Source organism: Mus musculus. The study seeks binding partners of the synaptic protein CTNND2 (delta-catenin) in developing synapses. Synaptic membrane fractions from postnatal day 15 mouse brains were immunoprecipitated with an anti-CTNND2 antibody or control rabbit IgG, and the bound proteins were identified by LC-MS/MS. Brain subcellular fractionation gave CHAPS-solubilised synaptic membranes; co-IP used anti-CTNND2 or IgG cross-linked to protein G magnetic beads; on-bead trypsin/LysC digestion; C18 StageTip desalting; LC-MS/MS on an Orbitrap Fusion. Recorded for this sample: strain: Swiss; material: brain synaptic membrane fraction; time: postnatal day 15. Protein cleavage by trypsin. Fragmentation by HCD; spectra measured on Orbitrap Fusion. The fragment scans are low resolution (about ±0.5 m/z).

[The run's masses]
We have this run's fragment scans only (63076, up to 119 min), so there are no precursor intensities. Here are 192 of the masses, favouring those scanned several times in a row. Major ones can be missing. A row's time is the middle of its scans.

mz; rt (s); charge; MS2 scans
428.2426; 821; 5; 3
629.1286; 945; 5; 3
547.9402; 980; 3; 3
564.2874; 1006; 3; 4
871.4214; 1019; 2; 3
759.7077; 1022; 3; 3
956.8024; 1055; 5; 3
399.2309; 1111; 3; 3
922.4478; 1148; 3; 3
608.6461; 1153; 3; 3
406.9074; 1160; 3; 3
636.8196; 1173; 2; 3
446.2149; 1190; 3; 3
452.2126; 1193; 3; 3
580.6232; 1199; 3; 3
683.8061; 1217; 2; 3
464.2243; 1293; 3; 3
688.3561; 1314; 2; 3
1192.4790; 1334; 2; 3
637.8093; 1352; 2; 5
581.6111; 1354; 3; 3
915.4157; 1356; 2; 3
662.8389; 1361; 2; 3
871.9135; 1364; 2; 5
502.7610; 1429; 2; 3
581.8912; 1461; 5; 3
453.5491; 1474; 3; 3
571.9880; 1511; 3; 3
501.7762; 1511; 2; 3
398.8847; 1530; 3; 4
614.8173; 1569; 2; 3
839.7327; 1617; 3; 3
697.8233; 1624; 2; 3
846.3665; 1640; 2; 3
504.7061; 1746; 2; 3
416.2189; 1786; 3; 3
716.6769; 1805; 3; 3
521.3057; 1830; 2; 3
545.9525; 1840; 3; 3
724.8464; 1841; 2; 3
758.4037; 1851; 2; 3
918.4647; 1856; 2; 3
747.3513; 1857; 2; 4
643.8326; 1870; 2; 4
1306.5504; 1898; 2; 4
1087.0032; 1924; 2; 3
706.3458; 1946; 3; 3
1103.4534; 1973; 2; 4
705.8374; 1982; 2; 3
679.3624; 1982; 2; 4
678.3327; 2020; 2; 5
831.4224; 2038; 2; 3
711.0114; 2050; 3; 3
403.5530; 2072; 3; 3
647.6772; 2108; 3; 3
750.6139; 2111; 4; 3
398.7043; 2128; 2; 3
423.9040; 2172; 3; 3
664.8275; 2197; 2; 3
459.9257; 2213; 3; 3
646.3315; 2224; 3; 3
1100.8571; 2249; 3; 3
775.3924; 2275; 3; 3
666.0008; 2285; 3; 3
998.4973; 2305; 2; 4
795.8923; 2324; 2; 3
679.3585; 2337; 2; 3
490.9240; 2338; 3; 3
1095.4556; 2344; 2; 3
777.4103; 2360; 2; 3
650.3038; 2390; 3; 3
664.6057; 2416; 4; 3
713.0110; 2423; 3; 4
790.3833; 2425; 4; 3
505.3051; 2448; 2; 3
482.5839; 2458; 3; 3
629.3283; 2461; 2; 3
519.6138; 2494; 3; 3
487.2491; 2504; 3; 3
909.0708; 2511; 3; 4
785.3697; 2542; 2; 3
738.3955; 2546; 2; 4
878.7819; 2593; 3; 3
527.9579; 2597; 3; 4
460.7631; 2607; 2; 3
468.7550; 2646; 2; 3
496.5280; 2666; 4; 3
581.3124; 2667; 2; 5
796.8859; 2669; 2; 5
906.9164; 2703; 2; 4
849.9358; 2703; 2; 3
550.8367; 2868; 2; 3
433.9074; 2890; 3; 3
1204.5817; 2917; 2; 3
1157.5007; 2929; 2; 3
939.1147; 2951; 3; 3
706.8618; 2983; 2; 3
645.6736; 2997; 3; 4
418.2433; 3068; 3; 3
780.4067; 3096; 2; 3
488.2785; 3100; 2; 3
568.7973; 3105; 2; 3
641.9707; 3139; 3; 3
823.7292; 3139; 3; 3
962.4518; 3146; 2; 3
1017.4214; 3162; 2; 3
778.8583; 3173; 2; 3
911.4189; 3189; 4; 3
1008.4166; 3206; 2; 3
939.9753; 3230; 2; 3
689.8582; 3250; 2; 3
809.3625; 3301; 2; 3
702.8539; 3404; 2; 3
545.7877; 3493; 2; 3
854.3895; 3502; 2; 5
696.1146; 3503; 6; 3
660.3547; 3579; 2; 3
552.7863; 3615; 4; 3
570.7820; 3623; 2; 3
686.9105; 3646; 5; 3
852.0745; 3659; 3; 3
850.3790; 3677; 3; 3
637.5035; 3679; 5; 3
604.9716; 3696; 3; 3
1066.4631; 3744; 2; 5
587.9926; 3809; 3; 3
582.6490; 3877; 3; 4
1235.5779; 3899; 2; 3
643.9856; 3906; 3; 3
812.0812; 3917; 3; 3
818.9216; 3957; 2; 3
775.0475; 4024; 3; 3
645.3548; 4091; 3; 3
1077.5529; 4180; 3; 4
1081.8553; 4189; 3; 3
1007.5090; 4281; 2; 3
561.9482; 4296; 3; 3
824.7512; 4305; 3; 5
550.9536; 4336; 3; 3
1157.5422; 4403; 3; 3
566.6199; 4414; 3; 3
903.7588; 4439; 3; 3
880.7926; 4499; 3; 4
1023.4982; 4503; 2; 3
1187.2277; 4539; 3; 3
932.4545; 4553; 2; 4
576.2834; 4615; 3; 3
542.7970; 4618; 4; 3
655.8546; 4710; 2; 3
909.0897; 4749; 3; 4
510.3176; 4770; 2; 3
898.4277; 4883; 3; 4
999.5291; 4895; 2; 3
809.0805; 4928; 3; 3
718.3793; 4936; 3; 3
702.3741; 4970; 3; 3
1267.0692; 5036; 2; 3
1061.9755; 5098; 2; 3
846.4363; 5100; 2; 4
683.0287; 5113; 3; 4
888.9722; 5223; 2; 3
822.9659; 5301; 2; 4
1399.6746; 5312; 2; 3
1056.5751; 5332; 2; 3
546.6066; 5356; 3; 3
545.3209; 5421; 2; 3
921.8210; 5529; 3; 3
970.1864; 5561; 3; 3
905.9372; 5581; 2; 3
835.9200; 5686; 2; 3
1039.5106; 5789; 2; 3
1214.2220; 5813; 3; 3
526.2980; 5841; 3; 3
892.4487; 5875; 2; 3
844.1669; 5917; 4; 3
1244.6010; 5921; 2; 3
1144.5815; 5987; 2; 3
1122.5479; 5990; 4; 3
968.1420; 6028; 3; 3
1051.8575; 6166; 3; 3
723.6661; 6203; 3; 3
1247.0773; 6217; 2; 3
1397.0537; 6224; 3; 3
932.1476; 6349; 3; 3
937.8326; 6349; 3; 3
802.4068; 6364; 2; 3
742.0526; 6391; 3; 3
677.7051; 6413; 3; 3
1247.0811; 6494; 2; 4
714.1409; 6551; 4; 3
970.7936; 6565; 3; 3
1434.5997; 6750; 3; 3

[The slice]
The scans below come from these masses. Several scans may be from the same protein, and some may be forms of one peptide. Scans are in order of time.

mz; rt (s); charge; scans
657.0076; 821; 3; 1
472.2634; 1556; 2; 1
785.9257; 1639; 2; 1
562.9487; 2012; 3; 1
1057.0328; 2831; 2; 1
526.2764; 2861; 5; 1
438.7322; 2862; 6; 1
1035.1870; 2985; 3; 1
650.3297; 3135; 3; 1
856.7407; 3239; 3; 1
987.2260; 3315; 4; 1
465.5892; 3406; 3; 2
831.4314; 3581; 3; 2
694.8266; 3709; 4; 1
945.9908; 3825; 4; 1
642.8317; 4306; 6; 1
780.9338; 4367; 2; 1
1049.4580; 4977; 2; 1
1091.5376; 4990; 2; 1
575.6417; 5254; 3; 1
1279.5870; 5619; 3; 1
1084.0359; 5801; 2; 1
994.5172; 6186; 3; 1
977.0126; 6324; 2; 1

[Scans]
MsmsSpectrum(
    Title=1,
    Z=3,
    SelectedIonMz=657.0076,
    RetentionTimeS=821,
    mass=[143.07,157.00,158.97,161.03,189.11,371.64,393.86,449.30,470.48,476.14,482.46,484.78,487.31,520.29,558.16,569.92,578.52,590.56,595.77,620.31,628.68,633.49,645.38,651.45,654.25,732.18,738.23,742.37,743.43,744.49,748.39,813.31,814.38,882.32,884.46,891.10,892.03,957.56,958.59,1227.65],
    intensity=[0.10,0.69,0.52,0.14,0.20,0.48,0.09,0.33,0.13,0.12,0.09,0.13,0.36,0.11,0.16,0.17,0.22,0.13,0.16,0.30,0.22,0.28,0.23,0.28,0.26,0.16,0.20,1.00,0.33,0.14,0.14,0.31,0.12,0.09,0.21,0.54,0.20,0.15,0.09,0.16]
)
Rank 1: STPTRGQTQQAAPSAPGSVK
Est. probability: 90%
Protein: Protein sidekick-2 (Sdk2, Q6V4S5)
Ions assigned:
161.03: a2
189.11: b2
371.64: y8++
487.31: y5
569.92: b11-H2O++
645.38: y7
742.37: y8
743.43: y8 isotope
813.31: y9
814.38: y9 isotope
884.46: y10
891.10: y18++
957.56: b9
958.59: b9 isotope
1227.65: b12

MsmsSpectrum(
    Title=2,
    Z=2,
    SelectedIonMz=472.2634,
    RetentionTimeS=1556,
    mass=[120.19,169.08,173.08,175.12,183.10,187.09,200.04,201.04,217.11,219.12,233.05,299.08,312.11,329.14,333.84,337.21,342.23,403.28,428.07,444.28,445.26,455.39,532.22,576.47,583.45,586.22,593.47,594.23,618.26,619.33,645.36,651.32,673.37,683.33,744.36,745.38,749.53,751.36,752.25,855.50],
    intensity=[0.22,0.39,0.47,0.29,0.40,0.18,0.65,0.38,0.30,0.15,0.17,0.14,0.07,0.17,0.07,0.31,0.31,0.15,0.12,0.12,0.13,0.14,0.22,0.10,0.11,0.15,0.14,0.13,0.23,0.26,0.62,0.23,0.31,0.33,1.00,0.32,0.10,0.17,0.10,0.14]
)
Rank 1: AQVLEVER
Est. probability: 99%
Protein: Phospholipase D1 (Pld1, Q9Z280)
Ions assigned:
175.12: y1
183.10: b2-NH3
200.04: b2
299.08: b3
403.28: y3
532.22: y4
645.36: y5
744.36: y6
745.38: y6 isotope
751.36: b7-H2O
752.25: b7-H2O isotope
855.50: y7-NH3

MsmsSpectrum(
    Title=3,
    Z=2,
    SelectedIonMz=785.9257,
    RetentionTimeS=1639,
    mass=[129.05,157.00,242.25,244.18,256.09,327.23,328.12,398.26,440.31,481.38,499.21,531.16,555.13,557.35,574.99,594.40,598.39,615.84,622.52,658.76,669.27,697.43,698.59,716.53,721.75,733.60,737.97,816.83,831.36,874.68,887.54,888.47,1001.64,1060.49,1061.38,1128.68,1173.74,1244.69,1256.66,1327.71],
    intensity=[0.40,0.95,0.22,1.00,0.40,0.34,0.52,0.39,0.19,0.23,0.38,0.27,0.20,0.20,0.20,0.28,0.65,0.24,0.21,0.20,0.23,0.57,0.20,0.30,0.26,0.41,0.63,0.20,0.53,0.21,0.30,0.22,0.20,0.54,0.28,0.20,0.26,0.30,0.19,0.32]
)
Rank 1: AALAALTKGQDESAPK
Est. probability: 99%
Protein: SEC23-interacting protein (Sec23ip, Q6NZC7)
Ions assigned:
129.05: y1-H2O
244.18: y2
256.09: b3
327.23: b4
398.26: b5
531.16: y5 or y10++
594.40: b7-H2O
831.36: y8
1060.49: y10
1061.38: y10 isotope
1173.74: y11
1244.69: y12
1256.66: b13
1327.71: b14

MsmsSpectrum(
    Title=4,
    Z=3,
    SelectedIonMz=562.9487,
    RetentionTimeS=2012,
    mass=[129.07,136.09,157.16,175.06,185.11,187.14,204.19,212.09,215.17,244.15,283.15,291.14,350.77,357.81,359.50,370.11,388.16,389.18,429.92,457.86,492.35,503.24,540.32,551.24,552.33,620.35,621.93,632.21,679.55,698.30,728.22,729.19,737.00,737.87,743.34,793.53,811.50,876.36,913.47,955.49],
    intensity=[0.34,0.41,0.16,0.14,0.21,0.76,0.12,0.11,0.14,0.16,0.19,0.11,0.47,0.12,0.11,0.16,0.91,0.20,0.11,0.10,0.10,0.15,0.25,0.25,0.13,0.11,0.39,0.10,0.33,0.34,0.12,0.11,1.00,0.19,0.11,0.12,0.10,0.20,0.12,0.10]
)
Rank 1: KDTGTQTSGLFYPSGK
Est. probability: 99%
Protein: Double zinc ribbon and ankyrin repeat-containing protein 1 (Dzank1, Q8C008)
Ions assigned:
129.07: y1-H2O
136.09: imm(Y)
204.19: y2
244.15: b2
291.14: y3
370.11: y4-H2O
388.16: y4
389.18: y4 isotope
503.24: b5
551.24: y5
698.30: y6
811.50: y7
876.36: b9
955.49: y9

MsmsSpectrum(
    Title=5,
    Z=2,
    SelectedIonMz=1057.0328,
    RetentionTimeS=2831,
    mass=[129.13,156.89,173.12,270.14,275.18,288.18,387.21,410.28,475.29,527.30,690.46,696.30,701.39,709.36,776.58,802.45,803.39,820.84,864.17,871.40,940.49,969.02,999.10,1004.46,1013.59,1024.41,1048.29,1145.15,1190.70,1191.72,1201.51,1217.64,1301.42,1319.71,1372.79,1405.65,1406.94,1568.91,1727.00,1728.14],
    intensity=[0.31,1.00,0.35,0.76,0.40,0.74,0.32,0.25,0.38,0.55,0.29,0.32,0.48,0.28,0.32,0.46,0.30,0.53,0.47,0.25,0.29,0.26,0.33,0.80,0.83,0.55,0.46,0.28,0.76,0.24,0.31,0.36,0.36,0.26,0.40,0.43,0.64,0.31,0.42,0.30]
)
Rank 1: SSLVSAYSQSVSDTPESIKK
Est. probability: 99%
Protein: Double zinc ribbon and ankyrin repeat-containing protein 1 (Dzank1, Q8C008)
Ions assigned:
129.13: y1-H2O
270.14: b3-H2O
275.18: y2
288.18: b3
387.21: b4
475.29: y4
527.30: b6-H2O
690.46: b7-H2O
701.39: y6
802.45: y7
803.39: y7 isotope
820.84: y15++
864.17: y16++
1004.46: y9
1013.59: y19++
1048.29: precursor-H2O++
1190.70: y11
1191.72: y11 isotope
1405.65: y13
1568.91: y14
1727.00: y16
1728.14: y16 isotope

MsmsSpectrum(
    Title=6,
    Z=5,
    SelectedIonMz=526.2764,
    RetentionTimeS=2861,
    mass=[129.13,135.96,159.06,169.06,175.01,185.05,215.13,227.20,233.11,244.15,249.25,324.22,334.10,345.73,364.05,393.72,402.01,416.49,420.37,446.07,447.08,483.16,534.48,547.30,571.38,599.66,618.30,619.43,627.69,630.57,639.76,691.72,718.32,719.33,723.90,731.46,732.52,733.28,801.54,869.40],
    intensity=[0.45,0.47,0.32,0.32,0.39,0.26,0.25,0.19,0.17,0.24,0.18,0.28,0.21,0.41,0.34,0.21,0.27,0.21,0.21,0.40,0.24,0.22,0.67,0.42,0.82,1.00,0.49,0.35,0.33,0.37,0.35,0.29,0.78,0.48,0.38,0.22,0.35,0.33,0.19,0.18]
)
Rank 1: VSRVEFLPVHWHSALGGHATGVDR
Est. probability: 90%
Protein: SEC23-interacting protein (Sec23ip, Q6NZC7)
Ions assigned:
159.06: imm(W)
169.06: b2-H2O
175.01: y1
416.49: b7++
446.07: y4
534.48: y15+++
547.30: y5
599.66: y17+++
618.30: y6
639.76: y13++
718.32: b6
719.33: b6 isotope
732.52: y14++
869.40: y9

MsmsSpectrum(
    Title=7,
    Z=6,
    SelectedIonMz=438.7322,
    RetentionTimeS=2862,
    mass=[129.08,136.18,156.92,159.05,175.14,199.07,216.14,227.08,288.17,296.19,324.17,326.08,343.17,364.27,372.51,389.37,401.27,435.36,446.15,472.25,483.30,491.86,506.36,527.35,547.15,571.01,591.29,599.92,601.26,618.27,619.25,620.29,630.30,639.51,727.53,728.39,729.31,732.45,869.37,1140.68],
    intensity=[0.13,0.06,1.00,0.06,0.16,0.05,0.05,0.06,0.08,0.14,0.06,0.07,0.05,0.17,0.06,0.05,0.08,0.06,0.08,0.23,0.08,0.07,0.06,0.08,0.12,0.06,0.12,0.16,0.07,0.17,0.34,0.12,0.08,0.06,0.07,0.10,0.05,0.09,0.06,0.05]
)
The same neutral mass as scan 6, at another charge and at about the same time. Recurring here: that scan's y1, y4, y5, y6, y9, y13++, y14++ and y17+++.
Rank 1: VSRVEFLPVHWHSALGGHATGVDR
Est. probability: 99%
Protein: SEC23-interacting protein (Sec23ip, Q6NZC7)
Ions assigned:
156.92: y1-H2O
175.14: y1
326.08: b3-NH3
343.17: b3
389.37: y3
435.36: y9++
446.15: y4
491.86: y10++
527.35: y11++
547.15: y5
599.92: y17+++
601.26: y6-NH3
618.27: y6
619.25: b17-H2O+++
630.30: y13-H2O++
639.51: y13++
728.39: b20+++
732.45: y14++
869.37: y9
1140.68: y12

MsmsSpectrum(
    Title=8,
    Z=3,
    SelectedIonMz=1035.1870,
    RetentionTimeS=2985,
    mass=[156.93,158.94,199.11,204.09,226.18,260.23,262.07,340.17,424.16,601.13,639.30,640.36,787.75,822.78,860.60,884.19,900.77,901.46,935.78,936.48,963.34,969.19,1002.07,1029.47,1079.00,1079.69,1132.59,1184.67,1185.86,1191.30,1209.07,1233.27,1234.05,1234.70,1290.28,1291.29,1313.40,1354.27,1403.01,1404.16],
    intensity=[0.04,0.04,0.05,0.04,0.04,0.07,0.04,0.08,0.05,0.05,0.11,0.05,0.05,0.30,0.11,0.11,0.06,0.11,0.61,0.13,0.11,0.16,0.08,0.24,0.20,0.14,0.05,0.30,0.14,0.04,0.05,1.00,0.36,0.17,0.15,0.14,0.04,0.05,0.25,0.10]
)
Rank 1: TPTPQNPPNPQSQQSTLYRPPSSLAPGSR
Est. probability: 90%
Protein: Protein sidekick-2 (Sdk2, Q6V4S5)
Ions assigned:
199.11: b2
262.07: y2
639.30: b6
640.36: b6 isotope
822.78: y23+++
860.60: y24+++
935.78: y26+++
963.34: y27-H2O+++
969.19: y27+++
1029.47: precursor-H2O+++
1079.00: y20++
1184.67: y22++
1209.07: b22++
1233.27: y23++
1290.28: y24++
1354.27: y25++
1403.01: y26++

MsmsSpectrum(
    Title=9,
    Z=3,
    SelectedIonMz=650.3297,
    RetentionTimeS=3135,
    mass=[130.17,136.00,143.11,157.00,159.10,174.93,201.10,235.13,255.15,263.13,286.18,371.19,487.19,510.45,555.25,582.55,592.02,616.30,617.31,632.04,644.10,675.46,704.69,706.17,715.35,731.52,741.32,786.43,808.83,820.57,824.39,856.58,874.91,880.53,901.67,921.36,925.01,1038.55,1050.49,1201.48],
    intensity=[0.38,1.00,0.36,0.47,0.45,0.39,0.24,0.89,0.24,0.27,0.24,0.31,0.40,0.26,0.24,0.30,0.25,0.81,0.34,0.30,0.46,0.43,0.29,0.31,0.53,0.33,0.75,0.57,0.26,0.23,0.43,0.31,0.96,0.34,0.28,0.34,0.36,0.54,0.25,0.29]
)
Rank 1: YVWEKDGATLAVETNPR
Est. probability: 99%
Protein: Protein sidekick-2 (Sdk2, Q6V4S5)
Ions assigned:
136.00: imm(Y)
157.00: y1-H2O
159.10: imm(W)
174.93: y1
235.13: a2
255.15: y2-NH3
263.13: b2
487.19: y4
582.55: b10++
616.30: y5
617.31: y5 isotope
706.17: b5
715.35: y6
786.43: y7
1050.49: b9

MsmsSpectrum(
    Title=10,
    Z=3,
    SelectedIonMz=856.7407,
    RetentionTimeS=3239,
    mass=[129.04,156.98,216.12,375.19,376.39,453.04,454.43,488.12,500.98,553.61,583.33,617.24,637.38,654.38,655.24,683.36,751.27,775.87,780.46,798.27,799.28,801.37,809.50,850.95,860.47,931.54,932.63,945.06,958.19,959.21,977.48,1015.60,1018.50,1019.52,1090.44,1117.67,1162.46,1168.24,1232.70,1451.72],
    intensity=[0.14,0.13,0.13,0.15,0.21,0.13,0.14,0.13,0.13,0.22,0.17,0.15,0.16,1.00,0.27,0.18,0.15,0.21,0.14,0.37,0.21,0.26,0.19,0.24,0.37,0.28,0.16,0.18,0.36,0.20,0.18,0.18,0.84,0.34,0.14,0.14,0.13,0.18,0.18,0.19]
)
Rank 1: LRALEAPPEEDDDVSANEELAER
Est. probability: 99%
Protein: U2 small nuclear ribonucleoprotein auxiliary factor 35 kDa subunit-related protein 2-like (Zrsr2-ps1, Q64707)
Ions assigned:
375.19: y3
376.39: b7++
454.43: b4
488.12: y4
583.33: b5
617.24: y5 or y11++
637.38: b6-NH3
654.38: b6
655.24: b6 isotope
751.27: b7
775.87: b14++
850.95: precursor-H2O+++
860.47: y7
931.54: y8
932.63: y8 isotope
958.19: y17++
977.48: b9
1018.50: y9
1019.52: y9 isotope
1117.67: y10
1232.70: y11
1451.72: b13

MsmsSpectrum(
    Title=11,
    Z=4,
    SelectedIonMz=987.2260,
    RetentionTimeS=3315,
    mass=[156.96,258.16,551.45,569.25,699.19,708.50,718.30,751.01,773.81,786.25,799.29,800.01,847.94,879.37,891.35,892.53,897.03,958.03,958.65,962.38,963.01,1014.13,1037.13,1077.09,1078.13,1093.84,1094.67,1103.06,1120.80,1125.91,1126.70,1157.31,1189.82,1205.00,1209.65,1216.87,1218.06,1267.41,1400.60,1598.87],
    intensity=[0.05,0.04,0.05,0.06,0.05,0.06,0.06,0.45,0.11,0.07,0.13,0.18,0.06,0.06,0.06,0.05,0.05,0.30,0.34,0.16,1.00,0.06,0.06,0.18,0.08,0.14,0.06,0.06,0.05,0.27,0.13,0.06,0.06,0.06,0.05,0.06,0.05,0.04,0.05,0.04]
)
Rank 1: unknown

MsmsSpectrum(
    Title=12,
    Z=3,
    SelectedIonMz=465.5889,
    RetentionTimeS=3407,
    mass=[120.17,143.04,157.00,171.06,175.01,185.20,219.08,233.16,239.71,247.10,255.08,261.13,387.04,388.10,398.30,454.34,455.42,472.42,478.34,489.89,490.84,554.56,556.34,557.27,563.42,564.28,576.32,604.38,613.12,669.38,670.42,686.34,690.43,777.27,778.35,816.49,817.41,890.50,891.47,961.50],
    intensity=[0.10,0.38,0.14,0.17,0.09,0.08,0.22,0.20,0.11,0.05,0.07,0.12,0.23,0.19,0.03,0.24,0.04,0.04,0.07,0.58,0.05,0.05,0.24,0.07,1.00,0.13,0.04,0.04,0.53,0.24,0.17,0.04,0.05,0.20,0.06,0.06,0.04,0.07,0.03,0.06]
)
Rank 1: GLVFAISNDRFR
Est. probability: 99%
Protein: Serine/threonine-protein kinase DCLK2 (Dclk2, Q6PGN3)
Ions assigned:
120.17: imm(F)
143.04: a2
157.00: y1-H2O
171.06: b2
175.01: y1
239.71: y3++
454.34: y7++
478.34: y3
489.89: y8++
563.42: y9++
576.32: y4-NH3
613.12: y10++
669.38: y11++
690.43: y5-NH3
777.27: y6-NH3
778.35: y6-NH3 isotope
890.50: y7-NH3
891.47: y7-NH3 isotope
961.50: y8-NH3

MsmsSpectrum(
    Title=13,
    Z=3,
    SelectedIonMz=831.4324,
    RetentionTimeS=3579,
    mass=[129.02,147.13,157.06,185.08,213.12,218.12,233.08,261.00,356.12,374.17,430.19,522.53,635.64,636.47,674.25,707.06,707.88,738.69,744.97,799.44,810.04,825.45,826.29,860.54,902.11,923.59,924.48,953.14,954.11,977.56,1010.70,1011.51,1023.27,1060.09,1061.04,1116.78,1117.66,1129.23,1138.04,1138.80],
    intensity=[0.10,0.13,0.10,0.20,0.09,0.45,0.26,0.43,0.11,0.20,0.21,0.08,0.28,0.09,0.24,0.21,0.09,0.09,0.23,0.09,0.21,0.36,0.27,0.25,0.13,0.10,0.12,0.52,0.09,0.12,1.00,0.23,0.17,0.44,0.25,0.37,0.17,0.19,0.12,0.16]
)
Rank 1: EMLVDGQTHLVLIREEAGAPDAK
Est. probability: 99%
Protein: Arf-GAP with GTPase, ANK repeat and PH domain-containing protein 2 (Agap2, Q3UHD9)
Ions assigned:
129.02: y1-H2O
147.13: y1
218.12: y2
233.08: a2
261.00: b2
356.12: b3-H2O
374.17: b3
430.19: y4
522.53: y10++
635.64: y12++ or y18+++
674.25: y19+++
707.06: y20+++
744.97: y21+++
810.04: y15++
825.45: precursor-H2O+++
860.54: y16++
923.59: b16-H2O++
924.48: y17++
953.14: y18++
1010.70: y19++
1060.09: y20++
1116.78: y21++
1129.23: b21-H2O++
1138.04: b21++

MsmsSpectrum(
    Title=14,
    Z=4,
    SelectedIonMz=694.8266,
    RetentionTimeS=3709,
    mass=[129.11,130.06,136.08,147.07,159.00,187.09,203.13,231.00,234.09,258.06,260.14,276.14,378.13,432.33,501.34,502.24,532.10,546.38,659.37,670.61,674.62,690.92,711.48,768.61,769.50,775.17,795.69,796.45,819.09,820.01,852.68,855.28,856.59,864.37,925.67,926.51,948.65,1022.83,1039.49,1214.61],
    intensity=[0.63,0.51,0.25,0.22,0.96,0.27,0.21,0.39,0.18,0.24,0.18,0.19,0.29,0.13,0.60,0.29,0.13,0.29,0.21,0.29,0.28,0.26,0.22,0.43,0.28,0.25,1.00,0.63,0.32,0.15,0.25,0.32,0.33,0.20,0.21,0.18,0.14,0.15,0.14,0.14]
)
Rank 1: no peptide assigned

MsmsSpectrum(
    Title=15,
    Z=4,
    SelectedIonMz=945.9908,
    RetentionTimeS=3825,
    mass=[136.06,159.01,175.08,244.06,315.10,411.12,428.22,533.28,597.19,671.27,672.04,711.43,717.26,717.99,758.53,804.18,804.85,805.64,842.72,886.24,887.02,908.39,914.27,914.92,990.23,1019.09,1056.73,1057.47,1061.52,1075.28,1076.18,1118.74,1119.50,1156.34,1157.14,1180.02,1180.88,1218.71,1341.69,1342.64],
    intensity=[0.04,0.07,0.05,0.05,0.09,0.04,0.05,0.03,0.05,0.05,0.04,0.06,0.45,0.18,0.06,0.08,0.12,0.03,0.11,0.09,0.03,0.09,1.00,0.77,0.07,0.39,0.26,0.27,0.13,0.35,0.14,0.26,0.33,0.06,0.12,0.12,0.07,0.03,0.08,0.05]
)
Rank 1: QDALWISTSSAGTGGAEPPALSPAPASPARPVSPAPGRR
Est. probability: 90%
Protein: Arf-GAP with GTPase, ANK repeat and PH domain-containing protein 2 (Agap2, Q3UHD9)
Ions assigned:
159.01: imm(W)
175.08: y1
244.06: b2
315.10: b3
411.12: b4-NH3
428.22: b4
597.19: b5-NH3
717.26: y22+++
758.53: y15++
842.72: y17++
886.24: y18++
914.27: b19++
990.23: y32+++
1019.09: y33+++
1056.73: y34+++
1061.52: a10
1075.28: y22++
1118.74: y35+++
1156.34: y36+++
1180.02: y37+++

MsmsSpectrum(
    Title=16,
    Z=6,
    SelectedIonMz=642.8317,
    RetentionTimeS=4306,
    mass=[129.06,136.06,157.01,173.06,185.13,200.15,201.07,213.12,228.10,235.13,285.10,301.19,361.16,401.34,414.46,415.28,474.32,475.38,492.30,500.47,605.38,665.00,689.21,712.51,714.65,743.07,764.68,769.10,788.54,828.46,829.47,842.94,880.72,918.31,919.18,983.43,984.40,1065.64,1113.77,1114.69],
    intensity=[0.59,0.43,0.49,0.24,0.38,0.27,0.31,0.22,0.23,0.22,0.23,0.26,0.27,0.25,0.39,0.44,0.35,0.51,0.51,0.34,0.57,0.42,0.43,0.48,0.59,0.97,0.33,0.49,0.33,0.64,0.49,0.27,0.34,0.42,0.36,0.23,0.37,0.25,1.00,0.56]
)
Rank 1: KYVTLSSNGFLLYHPSINDYIHSTHGKEMDLLR as its M+3 isotope
Est. probability: 80%
Other candidates: KYVTLSSN[Deamidated]GFLLYHPSINDYIHSTHGKEMDLLR as its M+2 isotope, probability 5%
Protein: Arf-GAP with GTPase, ANK repeat and PH domain-containing protein 2 (Agap2, Q3UHD9)
Ions assigned (top candidate):
136.06: imm(Y)
157.01: y1-H2O
401.34: y3
474.32: b4-H2O
492.30: b4
605.38: b5
712.51: y12++
743.07: y19+++
769.10: y13++
788.54: y20+++
842.94: y21+++
880.72: y22+++
1113.77: y19++

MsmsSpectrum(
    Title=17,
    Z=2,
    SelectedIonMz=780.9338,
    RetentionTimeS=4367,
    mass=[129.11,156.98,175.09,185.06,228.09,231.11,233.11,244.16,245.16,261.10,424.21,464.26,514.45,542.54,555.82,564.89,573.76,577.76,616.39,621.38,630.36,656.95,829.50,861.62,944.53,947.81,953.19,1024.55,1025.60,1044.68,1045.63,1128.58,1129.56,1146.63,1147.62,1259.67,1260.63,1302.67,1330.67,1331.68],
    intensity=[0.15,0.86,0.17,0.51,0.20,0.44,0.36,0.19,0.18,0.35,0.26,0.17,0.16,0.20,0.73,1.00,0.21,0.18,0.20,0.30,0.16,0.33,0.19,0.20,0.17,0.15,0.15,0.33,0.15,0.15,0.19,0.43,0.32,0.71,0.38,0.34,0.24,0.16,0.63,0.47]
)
Rank 1: SSAASLGRVDTTIALV
Est. probability: 99%
Protein: Arf-GAP with GTPase, ANK repeat and PH domain-containing protein 2 (Agap2, Q3UHD9)
Ions assigned:
156.98: b2-H2O
175.09: b2
228.09: b3-H2O
231.11: y2
573.76: b12++
630.36: b13++
829.50: b9
944.53: b10
1044.68: y10
1045.63: b11
1128.58: b12-H2O
1129.56: b12-H2O isotope
1146.63: b12
1147.62: b12 isotope
1259.67: b13
1260.63: b13 isotope
1302.67: a14
1330.67: b14
1331.68: b14 isotope

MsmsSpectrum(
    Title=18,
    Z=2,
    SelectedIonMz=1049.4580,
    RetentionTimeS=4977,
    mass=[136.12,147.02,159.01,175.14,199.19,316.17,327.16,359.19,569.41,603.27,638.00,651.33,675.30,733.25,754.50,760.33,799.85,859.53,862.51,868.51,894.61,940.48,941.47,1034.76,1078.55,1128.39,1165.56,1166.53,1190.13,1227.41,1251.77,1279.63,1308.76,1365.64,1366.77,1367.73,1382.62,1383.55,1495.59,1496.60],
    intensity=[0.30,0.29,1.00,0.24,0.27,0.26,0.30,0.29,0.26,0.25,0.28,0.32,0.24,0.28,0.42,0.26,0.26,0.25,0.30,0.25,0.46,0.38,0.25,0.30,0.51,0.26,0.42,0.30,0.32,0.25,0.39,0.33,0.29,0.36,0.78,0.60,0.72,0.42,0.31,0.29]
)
Rank 1: GTWEELCNSSEMENEVLK
Est. probability: 99%
Protein: Fatty acid CoA ligase Acsl3 (Acsl3, Q9CZW4)
Ions assigned:
147.02: y1
327.16: b3-H2O
359.19: y3
603.27: b5
862.51: y7
868.51: y15-H2O++
1078.55: y9
1165.56: y10
1166.53: y10 isotope
1279.63: y11
1365.64: y12-NH3
1382.62: y12
1383.55: y12 isotope
1495.59: y13
1496.60: b13

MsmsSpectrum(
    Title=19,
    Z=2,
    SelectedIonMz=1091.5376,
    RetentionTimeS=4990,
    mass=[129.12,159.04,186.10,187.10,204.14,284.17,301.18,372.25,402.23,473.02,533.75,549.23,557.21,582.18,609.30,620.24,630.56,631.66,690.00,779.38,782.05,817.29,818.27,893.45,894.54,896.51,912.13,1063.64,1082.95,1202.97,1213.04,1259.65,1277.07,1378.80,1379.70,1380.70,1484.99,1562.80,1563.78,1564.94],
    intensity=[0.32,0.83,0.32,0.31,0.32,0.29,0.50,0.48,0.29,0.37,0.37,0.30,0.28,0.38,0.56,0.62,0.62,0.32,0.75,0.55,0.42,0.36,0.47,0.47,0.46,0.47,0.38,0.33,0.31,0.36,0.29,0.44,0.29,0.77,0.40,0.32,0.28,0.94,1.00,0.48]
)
Rank 1: FTWNAPSPQFINGINQGYK
Est. probability: 90%
Protein: Protein sidekick-2 (Sdk2, Q6V4S5)
Ions assigned:
129.12: y1-H2O
159.04: imm(W)
549.23: b4
609.30: y5
620.24: b5
690.00: y12++
779.38: y7
782.05: y14++
817.29: y15++
893.45: y8
1378.80: y12
1379.70: y12 isotope
1562.80: y14
1563.78: y14 isotope

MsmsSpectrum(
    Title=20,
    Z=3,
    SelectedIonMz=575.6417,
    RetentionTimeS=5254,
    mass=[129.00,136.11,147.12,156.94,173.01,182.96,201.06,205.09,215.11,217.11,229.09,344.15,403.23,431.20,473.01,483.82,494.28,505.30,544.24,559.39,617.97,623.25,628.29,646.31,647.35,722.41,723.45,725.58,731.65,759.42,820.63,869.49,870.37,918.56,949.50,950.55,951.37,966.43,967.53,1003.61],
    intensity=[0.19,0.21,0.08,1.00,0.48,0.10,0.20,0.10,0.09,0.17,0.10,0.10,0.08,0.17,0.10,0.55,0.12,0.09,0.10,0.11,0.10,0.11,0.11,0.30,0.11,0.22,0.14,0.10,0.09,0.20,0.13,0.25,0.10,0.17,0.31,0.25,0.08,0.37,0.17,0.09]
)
Rank 1: KSPIGYLPFVEICMK
Est. probability: 99%
Protein: Vacuolar protein sorting-associated protein 16 homolog (Vps16, Q920Q4)
Ions assigned:
129.00: y1-H2O
136.11: imm(Y)
147.12: y1
156.94: b3++
483.82: y8++
494.28: y4
623.25: y5
628.29: b6-H2O
646.31: b6
647.35: b6 isotope
722.41: y6
759.42: b7
869.49: y7
870.37: y7 isotope
966.43: y8
967.53: y8 isotope
1003.61: b9

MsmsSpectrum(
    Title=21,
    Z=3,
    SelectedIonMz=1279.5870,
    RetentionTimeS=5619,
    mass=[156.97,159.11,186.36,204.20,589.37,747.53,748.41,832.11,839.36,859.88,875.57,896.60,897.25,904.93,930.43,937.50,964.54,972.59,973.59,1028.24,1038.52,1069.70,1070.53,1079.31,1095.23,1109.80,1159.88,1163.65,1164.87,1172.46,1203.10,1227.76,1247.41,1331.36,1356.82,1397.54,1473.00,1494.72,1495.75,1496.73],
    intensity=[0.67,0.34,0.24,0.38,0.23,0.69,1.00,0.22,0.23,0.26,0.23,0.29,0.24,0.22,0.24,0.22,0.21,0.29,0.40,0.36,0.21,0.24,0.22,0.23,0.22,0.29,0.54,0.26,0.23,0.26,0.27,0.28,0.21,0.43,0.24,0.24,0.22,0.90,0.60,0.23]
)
Rank 1: GQGEYTGSWSHGFEVLGVYTWPSGNTYQGTWAQGK as its M+1 isotope
Est. probability: 85%
Protein: Junctophilin-3 (Jph3, Q9ET77)
Ions assigned:
159.11: imm(W)
204.20: y2
589.37: y5
747.53: y7
875.57: y8
897.25: b17++
937.50: b18-H2O++
1028.24: b19++
1038.52: y9
1069.70: b20-H2O++
1172.46: b11-H2O
1247.41: b12
1397.54: y13
1494.72: y14
1495.75: y14 isotope

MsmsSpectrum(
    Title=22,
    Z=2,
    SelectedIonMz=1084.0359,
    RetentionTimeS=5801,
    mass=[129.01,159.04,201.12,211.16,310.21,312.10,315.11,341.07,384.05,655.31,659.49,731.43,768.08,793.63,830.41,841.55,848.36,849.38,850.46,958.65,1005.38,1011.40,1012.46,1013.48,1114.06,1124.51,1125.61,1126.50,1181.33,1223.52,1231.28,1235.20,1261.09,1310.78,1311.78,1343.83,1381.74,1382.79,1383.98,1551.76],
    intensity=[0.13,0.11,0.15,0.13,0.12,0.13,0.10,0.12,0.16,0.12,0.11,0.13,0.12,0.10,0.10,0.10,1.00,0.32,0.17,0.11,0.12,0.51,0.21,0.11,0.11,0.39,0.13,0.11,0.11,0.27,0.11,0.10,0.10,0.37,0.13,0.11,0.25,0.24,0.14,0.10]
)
Rank 1: SINSVDGLASVLYPGCDTLDK
Est. probability: 90%
Protein: Fatty acid CoA ligase Acsl3 (Acsl3, Q9CZW4)
Ions assigned:
129.01: y1-H2O
201.12: b2
315.11: b3
384.05: b4-H2O
655.31: b7-H2O
830.41: y8-H2O
848.36: y8
849.38: y8 isotope
1011.40: y9
1012.46: y9 isotope
1124.51: y10
1125.61: y10 isotope
1223.52: y11
1310.78: y12
1311.78: y12 isotope
1381.74: y13
1382.79: y13 isotope
1551.76: y15

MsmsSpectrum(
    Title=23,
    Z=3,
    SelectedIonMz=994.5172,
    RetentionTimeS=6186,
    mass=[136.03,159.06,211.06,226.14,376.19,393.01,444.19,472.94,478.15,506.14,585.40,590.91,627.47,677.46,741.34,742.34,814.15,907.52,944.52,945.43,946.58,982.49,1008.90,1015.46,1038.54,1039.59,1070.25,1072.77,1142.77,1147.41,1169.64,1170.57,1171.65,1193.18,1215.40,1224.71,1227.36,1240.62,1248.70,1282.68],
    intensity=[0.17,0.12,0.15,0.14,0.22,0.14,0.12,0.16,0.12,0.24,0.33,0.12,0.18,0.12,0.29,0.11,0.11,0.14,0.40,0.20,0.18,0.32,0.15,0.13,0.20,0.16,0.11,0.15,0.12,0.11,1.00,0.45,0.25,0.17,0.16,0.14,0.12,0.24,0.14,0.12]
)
Rank 1: EVPSRVQEIWQEFLAPGAPSAINLDSK
Est. probability: 90%
Protein: Regulator of G-protein signaling 7 (Rgs7, O54829)
Ions assigned:
159.06: imm(W)
211.06: b2-H2O
444.19: y4-H2O
472.94: y9++
585.40: y12++
677.46: y14++
741.34: b12++
944.52: y9
945.43: y9 isotope
1015.46: y10
1038.54: b9
1039.59: b9 isotope
1147.41: b21++
1169.64: y12
1170.57: y12 isotope
1224.71: b10
1240.62: y13

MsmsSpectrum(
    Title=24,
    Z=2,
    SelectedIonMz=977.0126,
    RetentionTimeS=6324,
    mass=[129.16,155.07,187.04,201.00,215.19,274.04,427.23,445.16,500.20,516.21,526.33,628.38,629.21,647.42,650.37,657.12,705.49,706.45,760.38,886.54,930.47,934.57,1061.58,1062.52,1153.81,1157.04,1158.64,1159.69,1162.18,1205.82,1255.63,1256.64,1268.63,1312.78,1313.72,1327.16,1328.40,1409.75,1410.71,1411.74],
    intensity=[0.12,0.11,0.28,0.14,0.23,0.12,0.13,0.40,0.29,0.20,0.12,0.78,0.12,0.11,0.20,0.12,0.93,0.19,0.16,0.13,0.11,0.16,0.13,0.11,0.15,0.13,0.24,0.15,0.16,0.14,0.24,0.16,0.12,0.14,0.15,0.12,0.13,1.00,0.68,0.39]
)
Rank 1: TLDDVPGPPMGILFPEVR
Est. probability: 99%
Protein: Protein sidekick-2 (Sdk2, Q6V4S5)
Ions assigned:
187.04: a2
215.19: b2
274.04: y2
427.23: b4-H2O
445.16: b4
500.20: y4
516.21: a5
526.33: b5-H2O
628.38: y11++
647.42: y5
657.12: y12++
705.49: y13++
760.38: y6
930.47: y8
1061.58: y9
1158.64: y10
1159.69: y10 isotope
1255.63: y11
1256.64: y11 isotope
1312.78: y12
1409.75: y13
1410.71: y13 isotope

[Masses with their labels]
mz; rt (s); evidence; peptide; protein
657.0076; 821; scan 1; STPTRGQTQQAAPSAPGSVK; Sdk2
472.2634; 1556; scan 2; AQVLEVER; Pld1
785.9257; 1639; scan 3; AALAALTKGQDESAPK; Sec23ip
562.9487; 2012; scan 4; KDTGTQTSGLFYPSGK; Dzank1
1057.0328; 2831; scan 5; SSLVSAYSQSVSDTPESIKK; Dzank1
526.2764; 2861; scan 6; VSRVEFLPVHWHSALGGHATGVDR; Sec23ip
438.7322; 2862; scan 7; VSRVEFLPVHWHSALGGHATGVDR; Sec23ip
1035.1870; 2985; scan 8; TPTPQNPPNPQSQQSTLYRPPSSLAPGSR; Sdk2
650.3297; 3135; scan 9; YVWEKDGATLAVETNPR; Sdk2
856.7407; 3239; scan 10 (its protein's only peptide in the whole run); LRALEAPPEEDDDVSANEELAER; Zrsr2-ps1 (rests on one peptide)
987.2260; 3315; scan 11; no label; -
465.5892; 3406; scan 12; GLVFAISNDRFR; Dclk2
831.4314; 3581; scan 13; EMLVDGQTHLVLIREEAGAPDAK; Agap2
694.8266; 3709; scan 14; no label; -
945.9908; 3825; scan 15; QDALWISTSSAGTGGAEPPALSPAPASPARPVSPAPGRR; Agap2
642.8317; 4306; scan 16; KYVTLSSNGFLLYHPSINDYIHSTHGKEMDLLR as its M+3 isotope (uncertain); Agap2
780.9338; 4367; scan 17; SSAASLGRVDTTIALV; Agap2
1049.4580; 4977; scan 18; GTWEELCNSSEMENEVLK; Acsl3
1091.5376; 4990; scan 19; FTWNAPSPQFINGINQGYK; Sdk2
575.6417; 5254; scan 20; KSPIGYLPFVEICMK; Vps16
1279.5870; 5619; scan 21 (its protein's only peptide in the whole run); GQGEYTGSWSHGFEVLGVYTWPSGNTYQGTWAQGK as its M+1 isotope; Jph3 (rests on one peptide)
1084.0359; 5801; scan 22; SINSVDGLASVLYPGCDTLDK; Acsl3
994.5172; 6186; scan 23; EVPSRVQEIWQEFLAPGAPSAINLDSK; Rgs7
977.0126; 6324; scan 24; TLDDVPGPPMGILFPEVR; Sdk2

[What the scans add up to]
- Scans 1, 8, 9, 19 and 24: 5 peptides of Protein sidekick-2 (Sdk2, Q6V4S5). These scans cover residues 533-549, 814-832, 1300-1317, 1716-1735 and 2138-2166 of its 2176 residues.
- Scans 3, 6 and 7: 2 peptides of SEC23-interacting protein (Sec23ip, Q6NZC7). These scans cover residues 488-511 and 714-729 of its 998 residues.
- Scans 4 and 5: 2 peptides of Double zinc ribbon and ankyrin repeat-containing protein 1 (Dzank1, Q8C008). These scans cover residues 455-470 and 593-612 of its 778 residues.
- Scans 13, 15, 16 and 17: 4 peptides of Arf-GAP with GTPase, ANK repeat and PH domain-containing protein 2 (Agap2, Q3UHD9). These scans cover residues 73-111, 439-461, 692-724 and 1171-1186 of its 1186 residues.
- Scans 18 and 22: 2 peptides of Fatty acid CoA ligase Acsl3 (Acsl3, Q9CZW4). These scans cover residues 70-90 and 643-660 of its 720 residues.